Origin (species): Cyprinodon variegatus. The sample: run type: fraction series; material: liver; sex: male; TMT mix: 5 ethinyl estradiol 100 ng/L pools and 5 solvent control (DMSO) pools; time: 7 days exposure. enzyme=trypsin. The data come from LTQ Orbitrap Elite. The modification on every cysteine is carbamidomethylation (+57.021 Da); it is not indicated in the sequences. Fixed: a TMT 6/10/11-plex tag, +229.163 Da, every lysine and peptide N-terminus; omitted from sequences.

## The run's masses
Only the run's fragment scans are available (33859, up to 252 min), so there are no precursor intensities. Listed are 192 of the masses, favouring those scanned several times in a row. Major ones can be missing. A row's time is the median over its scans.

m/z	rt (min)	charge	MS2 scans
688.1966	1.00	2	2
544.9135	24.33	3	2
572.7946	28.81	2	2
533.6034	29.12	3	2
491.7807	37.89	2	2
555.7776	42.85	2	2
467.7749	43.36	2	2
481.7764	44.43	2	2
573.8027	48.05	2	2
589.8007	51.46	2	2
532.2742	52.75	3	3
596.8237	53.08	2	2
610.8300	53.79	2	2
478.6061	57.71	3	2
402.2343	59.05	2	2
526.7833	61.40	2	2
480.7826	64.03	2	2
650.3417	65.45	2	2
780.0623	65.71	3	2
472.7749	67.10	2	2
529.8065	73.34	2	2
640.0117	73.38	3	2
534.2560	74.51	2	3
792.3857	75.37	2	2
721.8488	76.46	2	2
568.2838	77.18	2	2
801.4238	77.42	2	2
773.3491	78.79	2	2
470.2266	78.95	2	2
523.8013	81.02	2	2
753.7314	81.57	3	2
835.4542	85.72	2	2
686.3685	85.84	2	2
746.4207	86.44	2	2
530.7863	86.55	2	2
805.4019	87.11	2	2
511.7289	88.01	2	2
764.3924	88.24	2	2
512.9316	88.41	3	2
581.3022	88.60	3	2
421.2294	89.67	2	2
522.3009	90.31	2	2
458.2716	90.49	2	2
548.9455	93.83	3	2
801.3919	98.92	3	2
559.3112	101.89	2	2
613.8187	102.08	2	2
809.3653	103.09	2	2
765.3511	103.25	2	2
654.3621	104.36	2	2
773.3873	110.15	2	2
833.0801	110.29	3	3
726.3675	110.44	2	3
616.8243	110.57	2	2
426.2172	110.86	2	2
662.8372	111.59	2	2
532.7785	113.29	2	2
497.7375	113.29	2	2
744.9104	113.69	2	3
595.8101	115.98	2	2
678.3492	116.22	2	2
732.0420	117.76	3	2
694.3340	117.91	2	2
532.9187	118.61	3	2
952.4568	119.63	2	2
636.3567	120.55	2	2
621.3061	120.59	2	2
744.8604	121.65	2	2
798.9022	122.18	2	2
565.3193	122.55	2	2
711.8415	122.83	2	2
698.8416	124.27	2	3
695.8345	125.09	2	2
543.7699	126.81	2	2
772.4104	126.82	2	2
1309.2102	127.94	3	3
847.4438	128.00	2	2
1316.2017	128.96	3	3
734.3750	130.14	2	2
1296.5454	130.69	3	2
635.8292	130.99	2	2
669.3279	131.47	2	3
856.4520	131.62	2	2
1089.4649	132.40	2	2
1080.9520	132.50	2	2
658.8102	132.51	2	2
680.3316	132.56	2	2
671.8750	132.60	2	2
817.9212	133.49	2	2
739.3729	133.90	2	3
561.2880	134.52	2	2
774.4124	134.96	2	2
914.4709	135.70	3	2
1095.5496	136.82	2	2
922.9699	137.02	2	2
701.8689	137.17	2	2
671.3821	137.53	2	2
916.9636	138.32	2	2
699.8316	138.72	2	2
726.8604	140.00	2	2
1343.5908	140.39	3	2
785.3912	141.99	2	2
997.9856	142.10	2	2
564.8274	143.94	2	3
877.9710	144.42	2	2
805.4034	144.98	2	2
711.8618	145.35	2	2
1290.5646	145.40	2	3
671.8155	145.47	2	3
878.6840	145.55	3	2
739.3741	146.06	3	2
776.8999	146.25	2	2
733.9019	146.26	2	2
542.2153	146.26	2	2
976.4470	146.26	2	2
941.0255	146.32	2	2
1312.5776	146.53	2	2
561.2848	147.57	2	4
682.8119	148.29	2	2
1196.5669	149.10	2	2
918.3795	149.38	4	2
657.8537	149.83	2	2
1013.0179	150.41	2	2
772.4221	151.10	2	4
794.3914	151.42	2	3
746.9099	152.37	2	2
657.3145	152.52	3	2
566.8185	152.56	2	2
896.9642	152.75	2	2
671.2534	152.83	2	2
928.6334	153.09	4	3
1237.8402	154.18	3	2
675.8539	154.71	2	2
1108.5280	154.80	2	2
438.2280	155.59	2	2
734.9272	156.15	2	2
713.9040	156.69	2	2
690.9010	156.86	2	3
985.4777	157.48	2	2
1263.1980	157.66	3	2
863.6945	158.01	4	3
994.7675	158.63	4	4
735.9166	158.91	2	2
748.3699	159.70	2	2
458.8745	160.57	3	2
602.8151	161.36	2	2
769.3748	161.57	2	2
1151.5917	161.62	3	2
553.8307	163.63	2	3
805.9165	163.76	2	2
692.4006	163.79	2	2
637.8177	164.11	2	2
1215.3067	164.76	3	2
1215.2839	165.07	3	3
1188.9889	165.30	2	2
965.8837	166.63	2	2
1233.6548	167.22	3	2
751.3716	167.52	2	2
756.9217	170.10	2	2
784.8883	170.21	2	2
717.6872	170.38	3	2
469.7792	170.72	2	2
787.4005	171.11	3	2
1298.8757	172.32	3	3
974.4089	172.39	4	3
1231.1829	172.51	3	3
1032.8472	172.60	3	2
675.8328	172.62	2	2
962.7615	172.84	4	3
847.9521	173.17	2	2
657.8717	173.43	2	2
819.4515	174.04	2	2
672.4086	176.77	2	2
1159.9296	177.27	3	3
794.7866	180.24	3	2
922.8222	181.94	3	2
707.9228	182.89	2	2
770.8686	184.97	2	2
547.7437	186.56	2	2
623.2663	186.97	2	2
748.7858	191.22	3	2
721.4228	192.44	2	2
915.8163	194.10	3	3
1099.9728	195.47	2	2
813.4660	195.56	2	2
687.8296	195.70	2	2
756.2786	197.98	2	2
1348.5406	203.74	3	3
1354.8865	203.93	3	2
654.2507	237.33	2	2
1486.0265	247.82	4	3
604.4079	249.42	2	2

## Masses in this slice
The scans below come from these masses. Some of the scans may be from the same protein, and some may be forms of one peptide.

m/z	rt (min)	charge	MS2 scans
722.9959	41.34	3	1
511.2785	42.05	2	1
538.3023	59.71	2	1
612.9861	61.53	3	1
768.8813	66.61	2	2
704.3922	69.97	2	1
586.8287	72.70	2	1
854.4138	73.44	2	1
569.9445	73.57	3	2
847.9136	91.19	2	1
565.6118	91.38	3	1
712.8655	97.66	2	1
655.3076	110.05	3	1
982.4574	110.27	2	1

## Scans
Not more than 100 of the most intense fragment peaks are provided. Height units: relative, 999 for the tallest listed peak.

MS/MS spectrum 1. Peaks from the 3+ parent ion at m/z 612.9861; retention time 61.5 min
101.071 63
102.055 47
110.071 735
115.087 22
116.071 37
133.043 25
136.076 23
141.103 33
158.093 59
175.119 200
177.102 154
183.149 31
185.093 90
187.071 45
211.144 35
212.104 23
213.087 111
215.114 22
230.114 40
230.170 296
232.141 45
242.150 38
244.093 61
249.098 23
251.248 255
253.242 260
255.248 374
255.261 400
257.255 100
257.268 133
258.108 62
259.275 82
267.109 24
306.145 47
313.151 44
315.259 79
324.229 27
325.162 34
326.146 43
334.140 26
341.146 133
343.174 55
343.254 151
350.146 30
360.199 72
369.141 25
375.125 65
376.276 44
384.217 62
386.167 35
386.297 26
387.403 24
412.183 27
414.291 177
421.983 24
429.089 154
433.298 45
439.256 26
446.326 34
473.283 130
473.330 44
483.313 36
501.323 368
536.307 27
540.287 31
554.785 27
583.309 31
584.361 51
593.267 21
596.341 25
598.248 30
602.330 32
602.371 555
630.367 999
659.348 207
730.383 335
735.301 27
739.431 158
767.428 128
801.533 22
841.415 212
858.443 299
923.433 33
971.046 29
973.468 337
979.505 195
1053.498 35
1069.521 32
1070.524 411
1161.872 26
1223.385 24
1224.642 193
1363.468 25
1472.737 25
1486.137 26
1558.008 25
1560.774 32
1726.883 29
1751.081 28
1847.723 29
Rank 1: LASEHPDQAGEIQGR (confidence 99%)
Peak identities: immonium Q = 101.071; immonium E = 102.055; immonium H = 110.071; y1-NH3 = 158.093; y1 = 175.119; internal PD-CO = 185.093; internal GE = 187.071; internal PD = 213.087; y2-NH3 = 215.114; tag ion = 230.170; y2 = 232.141; internal IQ = 242.150; internal DQ = 244.093; internal EH-H2O = 249.098; internal AGE = 258.108; internal EH = 267.109; a1 = 315.259; internal PDQ = 341.146; y3-NH3 = 343.174; b1 = 343.254; internal HPD = 350.146; y3 = 360.199; b5^2+ = 384.217; internal QAGE = 386.167; a2 = 386.297; internal PDQA = 412.183; b2 = 414.291; y4 = 473.283; a3 = 473.330; b3-H2O = 483.313; b3 = 501.323; internal PDQAGE = 598.248; y5 = 602.330; a4 = 602.371; b4 = 630.367; y6 = 659.348; y7 = 730.383; a5 = 739.431; b5 = 767.428; y8-NH3 = 841.415; y8 = 858.443; y9 = 973.468; b7 = 979.505; y10-NH3 = 1053.498; y10 = 1070.524

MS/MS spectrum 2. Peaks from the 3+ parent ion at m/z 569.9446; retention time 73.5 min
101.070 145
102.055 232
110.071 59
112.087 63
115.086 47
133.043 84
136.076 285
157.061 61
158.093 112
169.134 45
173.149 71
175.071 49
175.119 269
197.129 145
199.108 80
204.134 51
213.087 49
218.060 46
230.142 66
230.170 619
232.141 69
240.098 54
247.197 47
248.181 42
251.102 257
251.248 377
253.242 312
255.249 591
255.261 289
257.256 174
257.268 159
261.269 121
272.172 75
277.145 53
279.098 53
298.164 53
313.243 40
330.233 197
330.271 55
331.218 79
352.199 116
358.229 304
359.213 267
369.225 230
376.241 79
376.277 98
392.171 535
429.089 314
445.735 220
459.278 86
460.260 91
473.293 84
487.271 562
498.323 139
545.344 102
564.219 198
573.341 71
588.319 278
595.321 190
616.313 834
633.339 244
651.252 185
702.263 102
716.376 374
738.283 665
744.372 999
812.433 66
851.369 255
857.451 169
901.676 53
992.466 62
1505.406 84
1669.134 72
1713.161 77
Rank 1: EQEQILSSGDCGR (confidence 99%)
Peak identities: immonium Q = 101.070; immonium E = 102.055; immonium R-NH3 = 112.087; immonium C(cam) = 133.043; internal SS-H2O = 157.061; y1-NH3 = 158.093; internal SS = 175.071; y1 = 175.119; internal CG = 218.060; tag ion = 230.170; y2 = 232.141; a1 = 331.218; b1 = 359.213; y3 = 392.171; a2 = 459.278; b2 = 487.271; y5 = 564.219; a3 = 588.319; b3 = 616.313; y6 = 651.252; a4 = 716.376; y7 = 738.283; b4 = 744.372; y8 = 851.369; b5 = 857.451

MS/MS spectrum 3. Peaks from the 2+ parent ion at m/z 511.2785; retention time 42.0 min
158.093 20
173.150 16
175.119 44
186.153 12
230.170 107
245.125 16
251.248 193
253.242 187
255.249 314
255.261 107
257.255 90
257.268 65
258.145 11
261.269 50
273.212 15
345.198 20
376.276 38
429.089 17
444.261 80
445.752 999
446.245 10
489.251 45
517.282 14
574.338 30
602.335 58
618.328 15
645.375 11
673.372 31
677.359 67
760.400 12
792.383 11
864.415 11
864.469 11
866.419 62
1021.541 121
Rank 1: DSGLASSR (confidence 90%)
Peak identities: y1-NH3 = 158.093; y1 = 175.119; tag ion = 230.170; y2-NH3 = 245.125; b1 = 345.198; b3 = 489.251; a4 = 574.338; b4 = 602.335; a5 = 645.375; b5 = 673.372; y7 = 677.359; b6 = 760.400

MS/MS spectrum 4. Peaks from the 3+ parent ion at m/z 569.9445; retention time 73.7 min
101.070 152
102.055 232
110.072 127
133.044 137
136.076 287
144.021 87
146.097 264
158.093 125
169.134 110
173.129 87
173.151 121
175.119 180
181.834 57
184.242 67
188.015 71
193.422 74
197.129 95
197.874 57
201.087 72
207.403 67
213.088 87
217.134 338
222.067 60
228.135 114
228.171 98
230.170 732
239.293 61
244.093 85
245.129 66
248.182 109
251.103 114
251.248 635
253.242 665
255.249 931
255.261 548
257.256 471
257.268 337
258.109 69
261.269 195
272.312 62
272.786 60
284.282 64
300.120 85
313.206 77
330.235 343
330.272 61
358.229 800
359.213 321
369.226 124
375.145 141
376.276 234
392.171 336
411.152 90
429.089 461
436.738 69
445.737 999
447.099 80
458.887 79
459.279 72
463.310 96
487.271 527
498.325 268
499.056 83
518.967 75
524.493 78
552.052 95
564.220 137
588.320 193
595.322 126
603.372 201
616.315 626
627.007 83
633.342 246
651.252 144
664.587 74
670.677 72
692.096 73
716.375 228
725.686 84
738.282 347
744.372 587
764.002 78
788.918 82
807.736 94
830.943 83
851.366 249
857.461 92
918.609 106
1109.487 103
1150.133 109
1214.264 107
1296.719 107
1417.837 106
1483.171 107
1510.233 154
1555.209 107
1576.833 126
Same precursor as scan 2 and at about the same time. Shared peaks include scan 2's b4, b5, y1, y3, y5, y6, y7 and y8.
Rank 1: EQEQILSSGDCGR (confidence 99%)
Peak identities: immonium Q = 101.070; immonium E = 102.055; immonium C(cam) = 133.044; y1-NH3 = 158.093; y1 = 175.119; tag ion = 230.170; b1 = 359.213; y3-NH3 = 375.145; y3 = 392.171; a2 = 459.279; b2 = 487.271; y5 = 564.220; a3 = 588.320; b3 = 616.315; y6 = 651.252; a4 = 716.375; y7 = 738.282; b4 = 744.372; y8 = 851.366; b5 = 857.461

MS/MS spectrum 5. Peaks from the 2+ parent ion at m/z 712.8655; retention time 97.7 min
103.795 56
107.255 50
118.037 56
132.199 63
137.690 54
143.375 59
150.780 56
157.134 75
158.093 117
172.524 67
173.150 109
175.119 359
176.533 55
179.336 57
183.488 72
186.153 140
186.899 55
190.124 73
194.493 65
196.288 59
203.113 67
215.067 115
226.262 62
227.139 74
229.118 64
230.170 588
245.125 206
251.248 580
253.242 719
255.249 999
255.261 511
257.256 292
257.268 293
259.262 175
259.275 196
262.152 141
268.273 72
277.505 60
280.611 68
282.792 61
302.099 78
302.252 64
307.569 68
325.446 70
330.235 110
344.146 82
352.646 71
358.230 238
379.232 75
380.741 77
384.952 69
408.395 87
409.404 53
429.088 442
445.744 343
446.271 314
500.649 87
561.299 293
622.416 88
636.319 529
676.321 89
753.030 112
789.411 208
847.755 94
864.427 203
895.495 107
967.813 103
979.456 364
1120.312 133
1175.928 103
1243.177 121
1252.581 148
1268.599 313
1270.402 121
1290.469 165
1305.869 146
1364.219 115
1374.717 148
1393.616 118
Rank 1: QYDIDDAISR (confidence 99%)
Peak identities: y1-NH3 = 158.093; y1 = 175.119; tag ion = 230.170; y2-NH3 = 245.125; y2 = 262.152; internal DDA = 302.099; a1 = 330.235; internal DID = 344.146; b1 = 358.230; y4 = 446.271; y5 = 561.299; b3 = 636.319; y6 = 676.321; y7 = 789.411; b5 = 864.427; b6 = 979.456

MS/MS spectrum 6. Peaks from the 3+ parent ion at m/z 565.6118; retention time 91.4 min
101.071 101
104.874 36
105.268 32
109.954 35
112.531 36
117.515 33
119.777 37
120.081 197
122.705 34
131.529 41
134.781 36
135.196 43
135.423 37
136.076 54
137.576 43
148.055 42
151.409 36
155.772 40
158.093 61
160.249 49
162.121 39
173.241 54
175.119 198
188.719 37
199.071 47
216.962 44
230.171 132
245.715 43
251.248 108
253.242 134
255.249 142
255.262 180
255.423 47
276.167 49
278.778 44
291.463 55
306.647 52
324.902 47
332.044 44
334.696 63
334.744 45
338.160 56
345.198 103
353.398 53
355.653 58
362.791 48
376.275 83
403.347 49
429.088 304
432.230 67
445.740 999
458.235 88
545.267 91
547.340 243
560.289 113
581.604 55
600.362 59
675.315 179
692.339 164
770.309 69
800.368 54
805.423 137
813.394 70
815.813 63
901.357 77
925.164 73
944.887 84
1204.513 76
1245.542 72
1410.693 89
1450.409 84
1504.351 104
Rank 1: DSQDSQLFSPADR (confidence 99%)
Peak identities: immonium Q = 101.071; immonium F = 120.081; y1-NH3 = 158.093; y1 = 175.119; tag ion = 230.171; y6-NH3^2+ = 338.160; b1 = 345.198; b2 = 432.230; y4 = 458.235; y5 = 545.267; b3 = 560.289; b4 = 675.315; y6 = 692.339; y7 = 805.423

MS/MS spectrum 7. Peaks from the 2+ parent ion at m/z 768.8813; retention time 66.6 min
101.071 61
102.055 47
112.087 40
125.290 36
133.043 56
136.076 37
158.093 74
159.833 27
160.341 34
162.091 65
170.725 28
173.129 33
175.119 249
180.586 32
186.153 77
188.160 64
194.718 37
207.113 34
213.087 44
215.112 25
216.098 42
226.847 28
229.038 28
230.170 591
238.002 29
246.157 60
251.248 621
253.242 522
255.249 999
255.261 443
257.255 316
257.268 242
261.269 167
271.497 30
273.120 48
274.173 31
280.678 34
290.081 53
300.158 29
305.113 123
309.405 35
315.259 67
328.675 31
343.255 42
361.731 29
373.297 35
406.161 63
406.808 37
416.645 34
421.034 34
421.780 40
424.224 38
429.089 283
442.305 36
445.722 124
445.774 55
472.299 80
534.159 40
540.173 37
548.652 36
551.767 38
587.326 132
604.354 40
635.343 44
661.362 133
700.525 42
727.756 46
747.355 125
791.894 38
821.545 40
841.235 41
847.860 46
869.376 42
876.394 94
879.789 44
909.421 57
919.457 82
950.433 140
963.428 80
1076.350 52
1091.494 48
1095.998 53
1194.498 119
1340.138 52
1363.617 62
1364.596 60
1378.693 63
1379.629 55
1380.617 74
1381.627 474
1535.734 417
Rank 1: IEDCESQTVAR (confidence 99%)
Peak identities: immonium Q = 101.071; immonium E = 102.055; immonium R-NH3 = 112.087; immonium C(cam) = 133.043; y1-NH3 = 158.093; y1 = 175.119; tag ion = 230.170; y2 = 246.157; a1 = 315.259; b1 = 343.255; b2 = 472.299; b3 = 587.326; y6 = 661.362; b4 = 747.355; b5 = 876.394; y8 = 950.433; b6 = 963.428; b7 = 1091.494; y10 = 1194.498

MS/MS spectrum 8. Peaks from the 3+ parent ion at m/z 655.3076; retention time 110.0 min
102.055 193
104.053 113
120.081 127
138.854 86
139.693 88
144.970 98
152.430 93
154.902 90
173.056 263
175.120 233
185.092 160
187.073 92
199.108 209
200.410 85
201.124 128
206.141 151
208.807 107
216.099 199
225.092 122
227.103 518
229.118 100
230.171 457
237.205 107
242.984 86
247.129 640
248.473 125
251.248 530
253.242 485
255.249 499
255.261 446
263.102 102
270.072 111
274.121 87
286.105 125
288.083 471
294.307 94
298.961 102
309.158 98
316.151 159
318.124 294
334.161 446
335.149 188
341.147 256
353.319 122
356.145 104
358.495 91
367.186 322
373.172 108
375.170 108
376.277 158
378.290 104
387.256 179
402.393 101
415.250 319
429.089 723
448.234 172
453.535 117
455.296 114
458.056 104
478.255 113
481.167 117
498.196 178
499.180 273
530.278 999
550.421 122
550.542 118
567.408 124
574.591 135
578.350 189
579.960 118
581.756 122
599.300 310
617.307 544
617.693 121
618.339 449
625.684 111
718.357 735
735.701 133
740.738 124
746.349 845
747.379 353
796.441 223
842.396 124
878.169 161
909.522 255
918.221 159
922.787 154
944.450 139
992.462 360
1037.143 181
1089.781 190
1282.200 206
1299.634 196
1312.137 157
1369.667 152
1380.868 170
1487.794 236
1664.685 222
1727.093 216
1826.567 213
Rank 1: GGADSEPENMEGILCR (confidence 99%)
Peak identities: immonium E = 102.055; immonium M = 104.053; y1 = 175.120; tag ion = 230.171; y2-NH3 = 318.124; y2 = 335.149; internal PEN = 341.147; internal EPE = 356.145; a3 = 387.256; b3 = 415.250; y3 = 448.234; b4 = 530.278; b5-H2O = 599.300; b5 = 617.307; y5 = 618.339; a6 = 718.357; b6 = 746.349; y6 = 747.379; y8 = 992.462

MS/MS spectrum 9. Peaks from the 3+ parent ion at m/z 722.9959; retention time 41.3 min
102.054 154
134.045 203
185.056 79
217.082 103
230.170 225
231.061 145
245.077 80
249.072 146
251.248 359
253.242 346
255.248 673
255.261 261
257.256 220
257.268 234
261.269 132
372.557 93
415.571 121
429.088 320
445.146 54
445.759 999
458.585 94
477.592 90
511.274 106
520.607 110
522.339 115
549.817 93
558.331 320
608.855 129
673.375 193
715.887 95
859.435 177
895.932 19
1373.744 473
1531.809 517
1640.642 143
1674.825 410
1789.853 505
Rank 1: KREQDEEGEDDEDD (confidence 99%)
Peak identities: immonium E = 102.054; y1 = 134.045; tag ion = 230.170; y2-H2O = 231.061; y2 = 249.072; b5-NH3^2+ = 549.817; b5^2+ = 558.331; b8^2+ = 715.887; b7 = 1373.744; b10 = 1674.825; b11 = 1789.853

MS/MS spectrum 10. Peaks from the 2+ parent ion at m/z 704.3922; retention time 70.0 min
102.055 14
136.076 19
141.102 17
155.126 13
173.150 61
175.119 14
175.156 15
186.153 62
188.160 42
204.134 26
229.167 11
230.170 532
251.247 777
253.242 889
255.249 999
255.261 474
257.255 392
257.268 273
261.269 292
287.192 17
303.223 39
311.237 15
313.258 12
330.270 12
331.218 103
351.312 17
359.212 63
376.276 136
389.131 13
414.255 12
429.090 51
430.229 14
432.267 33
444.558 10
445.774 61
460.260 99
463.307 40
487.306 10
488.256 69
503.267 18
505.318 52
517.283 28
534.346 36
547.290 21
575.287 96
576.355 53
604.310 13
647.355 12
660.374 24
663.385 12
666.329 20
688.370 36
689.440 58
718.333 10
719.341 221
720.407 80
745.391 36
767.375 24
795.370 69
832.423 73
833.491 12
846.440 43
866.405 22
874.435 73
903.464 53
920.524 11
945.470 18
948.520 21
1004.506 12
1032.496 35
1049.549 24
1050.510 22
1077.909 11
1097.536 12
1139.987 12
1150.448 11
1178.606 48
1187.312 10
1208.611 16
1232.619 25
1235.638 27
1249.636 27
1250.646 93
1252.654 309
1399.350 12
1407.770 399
Rank 1: EESLGEASK (confidence 90%)
Peak identities: immonium E = 102.055; tag ion = 230.170; a1 = 331.218; b1 = 359.212; y1 = 376.276; a2 = 460.260; y2 = 463.307; b2 = 488.256; y3 = 534.346; a3 = 547.290; b3 = 575.287; a4 = 660.374; y4 = 663.385; b4 = 688.370; y5 = 720.407; b5 = 745.391; y6 = 833.491; a6 = 846.440; b6 = 874.435; y7 = 920.524; b7 = 945.470; a8 = 1004.506; b8 = 1032.496; prec = 1407.770

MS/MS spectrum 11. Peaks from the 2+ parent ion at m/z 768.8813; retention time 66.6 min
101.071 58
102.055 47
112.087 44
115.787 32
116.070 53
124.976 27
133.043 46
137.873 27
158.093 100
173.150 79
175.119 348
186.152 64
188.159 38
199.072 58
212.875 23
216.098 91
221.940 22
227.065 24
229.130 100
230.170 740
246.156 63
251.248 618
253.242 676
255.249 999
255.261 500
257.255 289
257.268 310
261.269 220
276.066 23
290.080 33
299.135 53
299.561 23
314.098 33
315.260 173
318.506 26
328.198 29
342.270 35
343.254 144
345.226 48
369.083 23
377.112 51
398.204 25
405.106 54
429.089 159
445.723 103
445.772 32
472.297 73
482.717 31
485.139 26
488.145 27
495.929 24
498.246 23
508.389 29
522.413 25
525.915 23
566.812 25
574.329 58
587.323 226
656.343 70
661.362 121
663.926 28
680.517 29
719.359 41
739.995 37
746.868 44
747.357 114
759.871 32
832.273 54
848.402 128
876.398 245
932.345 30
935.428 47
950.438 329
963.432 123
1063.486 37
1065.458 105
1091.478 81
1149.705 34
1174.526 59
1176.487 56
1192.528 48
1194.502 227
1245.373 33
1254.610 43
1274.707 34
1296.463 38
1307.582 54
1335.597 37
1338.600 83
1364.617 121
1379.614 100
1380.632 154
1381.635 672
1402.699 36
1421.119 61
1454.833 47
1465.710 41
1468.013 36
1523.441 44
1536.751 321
The same precursor as scan 7 and at about the same time. Shared peaks include that scan's b5, b6, b7, y1, y2, y6, y8 and y10.
Rank 1: IEDCESQTVAR (confidence 99%)
Peak identities: immonium Q = 101.071; immonium E = 102.055; immonium R-NH3 = 112.087; immonium C(cam) = 133.043; y1-NH3 = 158.093; y1 = 175.119; y2-NH3 = 229.130; tag ion = 230.170; y2 = 246.156; a1 = 315.260; y3-NH3 = 328.198; b1 = 343.254; y3 = 345.226; internal CES = 377.112; internal EDC = 405.106; b2 = 472.297; y5 = 574.329; b3 = 587.323; y6 = 661.362; a4 = 719.359; b4 = 747.357; prec-H2O^2+ = 759.871; a5 = 848.402; b5 = 876.398; a6 = 935.428; y8 = 950.438; b6 = 963.432; a7 = 1063.486; y9 = 1065.458; b7 = 1091.478; b8-H2O = 1174.526; y10-H2O = 1176.487; b8 = 1192.528; y10 = 1194.502; prec = 1536.751

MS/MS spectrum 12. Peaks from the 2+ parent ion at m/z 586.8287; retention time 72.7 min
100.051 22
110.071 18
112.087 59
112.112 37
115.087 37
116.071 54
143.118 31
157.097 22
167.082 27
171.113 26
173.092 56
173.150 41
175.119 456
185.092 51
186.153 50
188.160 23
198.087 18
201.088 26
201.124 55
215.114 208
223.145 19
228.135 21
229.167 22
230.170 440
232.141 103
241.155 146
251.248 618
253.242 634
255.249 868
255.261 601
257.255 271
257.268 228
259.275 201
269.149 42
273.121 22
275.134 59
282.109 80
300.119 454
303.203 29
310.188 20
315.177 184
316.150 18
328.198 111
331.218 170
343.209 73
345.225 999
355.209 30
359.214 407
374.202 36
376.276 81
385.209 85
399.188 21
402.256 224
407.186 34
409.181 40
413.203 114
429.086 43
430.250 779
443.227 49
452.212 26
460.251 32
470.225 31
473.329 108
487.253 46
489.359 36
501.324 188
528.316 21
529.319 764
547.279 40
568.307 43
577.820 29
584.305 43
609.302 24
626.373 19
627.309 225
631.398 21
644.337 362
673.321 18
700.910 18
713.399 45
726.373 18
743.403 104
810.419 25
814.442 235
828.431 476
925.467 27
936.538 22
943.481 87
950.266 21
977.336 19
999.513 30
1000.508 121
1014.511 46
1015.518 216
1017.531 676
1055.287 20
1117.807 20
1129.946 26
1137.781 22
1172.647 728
Rank 1: EAVPSDLGR (confidence 99%)
Peak identities: immonium R-NH3 = 112.087; internal AV-CO = 143.118; internal PS-CO = 157.097; internal PS-H2O = 167.082; internal AV = 171.113; y1 = 175.119; internal PS = 185.092; y2-NH3 = 215.114; tag ion = 230.170; y2 = 232.141; internal PSD-H2O = 282.109; internal PSD = 300.119; internal SDL = 316.150; y3-NH3 = 328.198; a1 = 331.218; y3 = 345.225; b1 = 359.214; internal VPSD = 399.188; a2 = 402.256; internal PSDL = 413.203; b2 = 430.250; y4-NH3 = 443.227; y4 = 460.251; internal PSDLG = 470.225; a3 = 501.324; b3 = 529.319; y5 = 547.279; prec-H2O^2+ = 577.820; b4 = 626.373; y6-NH3 = 627.309; y6 = 644.337; b5 = 713.399; y7-NH3 = 726.373; y7 = 743.403; b6-H2O = 810.419; y8 = 814.442; b6 = 828.431; prec = 1172.647

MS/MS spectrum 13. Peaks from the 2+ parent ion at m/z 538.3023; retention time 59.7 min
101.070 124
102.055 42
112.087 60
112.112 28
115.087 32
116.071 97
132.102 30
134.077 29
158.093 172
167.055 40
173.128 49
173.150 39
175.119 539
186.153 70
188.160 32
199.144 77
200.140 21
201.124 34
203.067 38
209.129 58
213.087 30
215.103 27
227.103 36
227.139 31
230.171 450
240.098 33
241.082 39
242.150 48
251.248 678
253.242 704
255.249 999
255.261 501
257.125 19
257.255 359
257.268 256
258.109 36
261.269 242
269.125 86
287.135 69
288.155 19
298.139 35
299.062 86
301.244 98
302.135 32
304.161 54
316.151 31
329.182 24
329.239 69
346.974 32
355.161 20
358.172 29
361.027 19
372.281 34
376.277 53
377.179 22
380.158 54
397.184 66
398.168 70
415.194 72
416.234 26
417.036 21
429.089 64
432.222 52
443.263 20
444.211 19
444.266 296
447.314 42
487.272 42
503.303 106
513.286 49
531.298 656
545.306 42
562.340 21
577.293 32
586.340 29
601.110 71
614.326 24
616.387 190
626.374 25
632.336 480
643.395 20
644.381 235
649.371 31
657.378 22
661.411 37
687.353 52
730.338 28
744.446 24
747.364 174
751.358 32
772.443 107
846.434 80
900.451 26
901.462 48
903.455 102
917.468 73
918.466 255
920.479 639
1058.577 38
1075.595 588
Rank 1: VDSIQER (confidence 99%)
Peak identities: immonium Q = 101.070; immonium E = 102.055; immonium R-NH3 = 112.087; y1-NH3 = 158.093; y1 = 175.119; tag ion = 230.171; y2-NH3 = 287.135; internal DSI-H2O = 298.139; a1 = 301.244; y2 = 304.161; internal DSI = 316.151; internal SIQ = 329.182; b1 = 329.239; y3-NH3 = 415.194; y3 = 432.222; internal DSIQ = 444.211; b2 = 444.266; a3 = 503.303; b3-H2O = 513.286; b3 = 531.298; y4 = 545.306; y5-H2O = 614.326; a4 = 616.387; b4-H2O = 626.374; y5 = 632.336; b4 = 644.381; y6-NH3 = 730.338; a5 = 744.446; y6 = 747.364; b5 = 772.443; prec = 1075.595

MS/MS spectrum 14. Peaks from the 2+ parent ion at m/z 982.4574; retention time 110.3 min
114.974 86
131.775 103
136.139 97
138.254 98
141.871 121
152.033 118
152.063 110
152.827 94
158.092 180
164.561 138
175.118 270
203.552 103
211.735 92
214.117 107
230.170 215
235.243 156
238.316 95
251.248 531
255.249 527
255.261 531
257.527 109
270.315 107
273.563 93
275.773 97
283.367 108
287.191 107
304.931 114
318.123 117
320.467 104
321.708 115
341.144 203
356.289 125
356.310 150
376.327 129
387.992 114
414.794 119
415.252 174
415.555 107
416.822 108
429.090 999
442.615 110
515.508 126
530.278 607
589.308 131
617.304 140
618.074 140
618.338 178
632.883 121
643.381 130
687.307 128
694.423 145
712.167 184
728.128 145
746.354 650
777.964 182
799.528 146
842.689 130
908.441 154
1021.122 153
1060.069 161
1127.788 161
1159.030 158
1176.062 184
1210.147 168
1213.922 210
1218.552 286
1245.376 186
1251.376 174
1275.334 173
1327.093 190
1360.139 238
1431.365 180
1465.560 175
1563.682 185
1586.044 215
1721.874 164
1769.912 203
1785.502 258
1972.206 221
Same neutral mass as scan 8, at another charge and at about the same time. Shared peaks include that scan's b3, b4, b5, b6, y1 and y5.
Rank 1: GGADSEPENMEGILCR (confidence 90%)
Peak identities: y1-NH3 = 158.092; y1 = 175.118; tag ion = 230.170; b1 = 287.191; y2-NH3 = 318.123; b3 = 415.252; b4 = 530.278; b5 = 617.304; y5 = 618.338; b6 = 746.354; y10 = 1218.552

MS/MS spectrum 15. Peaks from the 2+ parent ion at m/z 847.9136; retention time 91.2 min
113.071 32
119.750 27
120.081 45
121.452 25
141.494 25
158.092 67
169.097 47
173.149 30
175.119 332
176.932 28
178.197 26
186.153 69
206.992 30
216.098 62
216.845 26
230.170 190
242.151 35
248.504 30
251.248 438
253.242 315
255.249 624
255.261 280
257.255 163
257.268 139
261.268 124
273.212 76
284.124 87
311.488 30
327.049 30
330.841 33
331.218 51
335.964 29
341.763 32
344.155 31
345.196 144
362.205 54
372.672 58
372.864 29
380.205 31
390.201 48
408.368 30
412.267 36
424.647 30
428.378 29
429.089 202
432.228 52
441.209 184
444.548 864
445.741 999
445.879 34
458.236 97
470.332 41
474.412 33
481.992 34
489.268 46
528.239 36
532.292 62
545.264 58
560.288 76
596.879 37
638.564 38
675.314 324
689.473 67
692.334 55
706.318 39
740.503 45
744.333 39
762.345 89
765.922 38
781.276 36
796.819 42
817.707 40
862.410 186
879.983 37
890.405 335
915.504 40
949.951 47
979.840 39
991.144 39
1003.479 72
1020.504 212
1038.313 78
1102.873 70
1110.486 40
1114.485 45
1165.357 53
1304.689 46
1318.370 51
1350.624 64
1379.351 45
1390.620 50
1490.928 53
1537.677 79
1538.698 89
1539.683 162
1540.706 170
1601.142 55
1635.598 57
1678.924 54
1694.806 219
The same neutral mass as scan 6, at another charge and at about the same time. Recurring here: scan 6's b1, b2, b3, b4, y1, y4, y5 and y6.
Rank 1: DSQDSQLFSPADR (confidence 99%)
Peak identities: immonium F = 120.081; y1-NH3 = 158.092; y1 = 175.119; tag ion = 230.170; internal PAD = 284.124; y3-NH3 = 344.155; b1 = 345.196; b2 = 432.228; y4-NH3 = 441.209; y4 = 458.236; y5-NH3 = 528.239; a3 = 532.292; y5 = 545.264; b3 = 560.288; b4 = 675.314; y6 = 692.334; b5-H2O = 744.333; b5 = 762.345; a6 = 862.410; b6 = 890.405; b7 = 1003.479; y9 = 1020.504; y12 = 1350.624; prec = 1694.806

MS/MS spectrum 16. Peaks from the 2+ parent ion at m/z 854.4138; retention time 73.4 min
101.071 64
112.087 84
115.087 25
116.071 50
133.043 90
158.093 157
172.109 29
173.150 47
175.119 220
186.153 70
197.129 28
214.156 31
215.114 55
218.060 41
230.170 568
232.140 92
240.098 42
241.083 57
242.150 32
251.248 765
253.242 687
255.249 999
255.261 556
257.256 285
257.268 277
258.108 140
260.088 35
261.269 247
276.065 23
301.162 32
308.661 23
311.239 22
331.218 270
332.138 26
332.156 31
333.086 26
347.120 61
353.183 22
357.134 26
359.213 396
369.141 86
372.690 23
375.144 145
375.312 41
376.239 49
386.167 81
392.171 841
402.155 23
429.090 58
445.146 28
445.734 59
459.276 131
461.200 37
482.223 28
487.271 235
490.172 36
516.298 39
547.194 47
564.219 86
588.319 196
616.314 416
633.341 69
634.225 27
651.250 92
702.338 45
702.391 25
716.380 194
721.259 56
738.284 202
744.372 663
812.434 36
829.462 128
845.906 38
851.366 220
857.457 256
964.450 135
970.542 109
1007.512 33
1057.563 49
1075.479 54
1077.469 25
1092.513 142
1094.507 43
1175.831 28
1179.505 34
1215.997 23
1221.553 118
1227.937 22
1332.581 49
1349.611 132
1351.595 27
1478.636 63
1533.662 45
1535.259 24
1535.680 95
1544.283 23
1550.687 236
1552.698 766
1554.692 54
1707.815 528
Same neutral mass as scan 2, in a different charge state and at about the same time. Recurring here: scan 2's b5, y1, y2, y3, y5, y6, y7 and y8.
Rank 1: EQEQILSSGDCGR (confidence 99%)
Peak identities: immonium Q = 101.071; immonium R-NH3 = 112.087; immonium C(cam) = 133.043; y1-NH3 = 158.093; y1 = 175.119; y2-NH3 = 215.114; tag ion = 230.170; y2 = 232.140; internal SGD = 260.088; a1 = 331.218; internal GDC = 333.086; internal SSGD = 347.120; b1 = 359.213; y3-NH3 = 375.144; internal QEQ = 386.167; y3 = 392.171; a2 = 459.276; b2 = 487.271; y4-NH3 = 490.172; y5-NH3 = 547.194; y5 = 564.219; a3 = 588.319; b3 = 616.314; y6-NH3 = 634.225; y6 = 651.250; a4 = 716.380; y7-NH3 = 721.259; y7 = 738.284; b4 = 744.372; a5 = 829.462; prec-NH3^2+ = 845.906; y8 = 851.366; b5 = 857.457; y9 = 964.450; b6 = 970.542; b7 = 1057.563; y10-NH3 = 1075.479; y10 = 1092.513; y11 = 1221.553; y12-NH3 = 1332.581; y12 = 1349.611; prec = 1707.815

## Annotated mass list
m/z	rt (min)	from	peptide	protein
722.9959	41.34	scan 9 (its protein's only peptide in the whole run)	KREQDEEGEDDEDD	Acidic leucine-rich nuclear phosphoprotein 32 family member (A0A3Q2EGH4) (rests on one peptide)
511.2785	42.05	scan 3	DSGLASSR	Spectrin beta chain (A0A3Q2GIH4)
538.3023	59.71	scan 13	VDSIQER	Spectrin beta chain (A0A3Q2GIH4)
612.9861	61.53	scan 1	LASEHPDQAGEIQGR	Spectrin beta chain (A0A3Q2GIH4)
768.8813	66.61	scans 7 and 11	IEDCESQTVAR	Plectin b (A0A3Q2CZF4)
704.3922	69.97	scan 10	EESLGEASK	Spectrin beta chain (A0A3Q2GIH4)
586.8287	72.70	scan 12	EAVPSDLGR	Spectrin beta chain (A0A3Q2GIH4)
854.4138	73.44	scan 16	EQEQILSSGDCGR	Spectrin beta chain (A0A3Q2GIH4)
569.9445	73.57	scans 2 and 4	EQEQILSSGDCGR	Spectrin beta chain (A0A3Q2GIH4)
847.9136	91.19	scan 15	DSQDSQLFSPADR	Plectin b (A0A3Q2CZF4)
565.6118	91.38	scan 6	DSQDSQLFSPADR	Plectin b (A0A3Q2CZF4)
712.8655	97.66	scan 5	QYDIDDAISR	Plectin b (A0A3Q2CZF4)
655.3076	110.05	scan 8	GGADSEPENMEGILCR	Spectrin beta chain (A0A3Q2GIH4)
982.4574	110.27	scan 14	GGADSEPENMEGILCR	Spectrin beta chain (A0A3Q2GIH4)

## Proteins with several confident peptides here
- Scans 1, 2, 3, 4, 8, 10, 12, 13, 14 and 16: 7 peptides of Spectrin beta chain (A0A3Q2GIH4). These scans cover residues 570-582, 933-947, 966-974, 1161-1167, 1736-1744, 2011-2018 and 2029-2044 of its 2197 residues.
- Scans 5, 6, 7, 11 and 15: 3 peptides of Plectin b (A0A3Q2CZF4). These scans cover residues 2219-2231, 2276-2286 and 5468-5477 of its 5802 residues.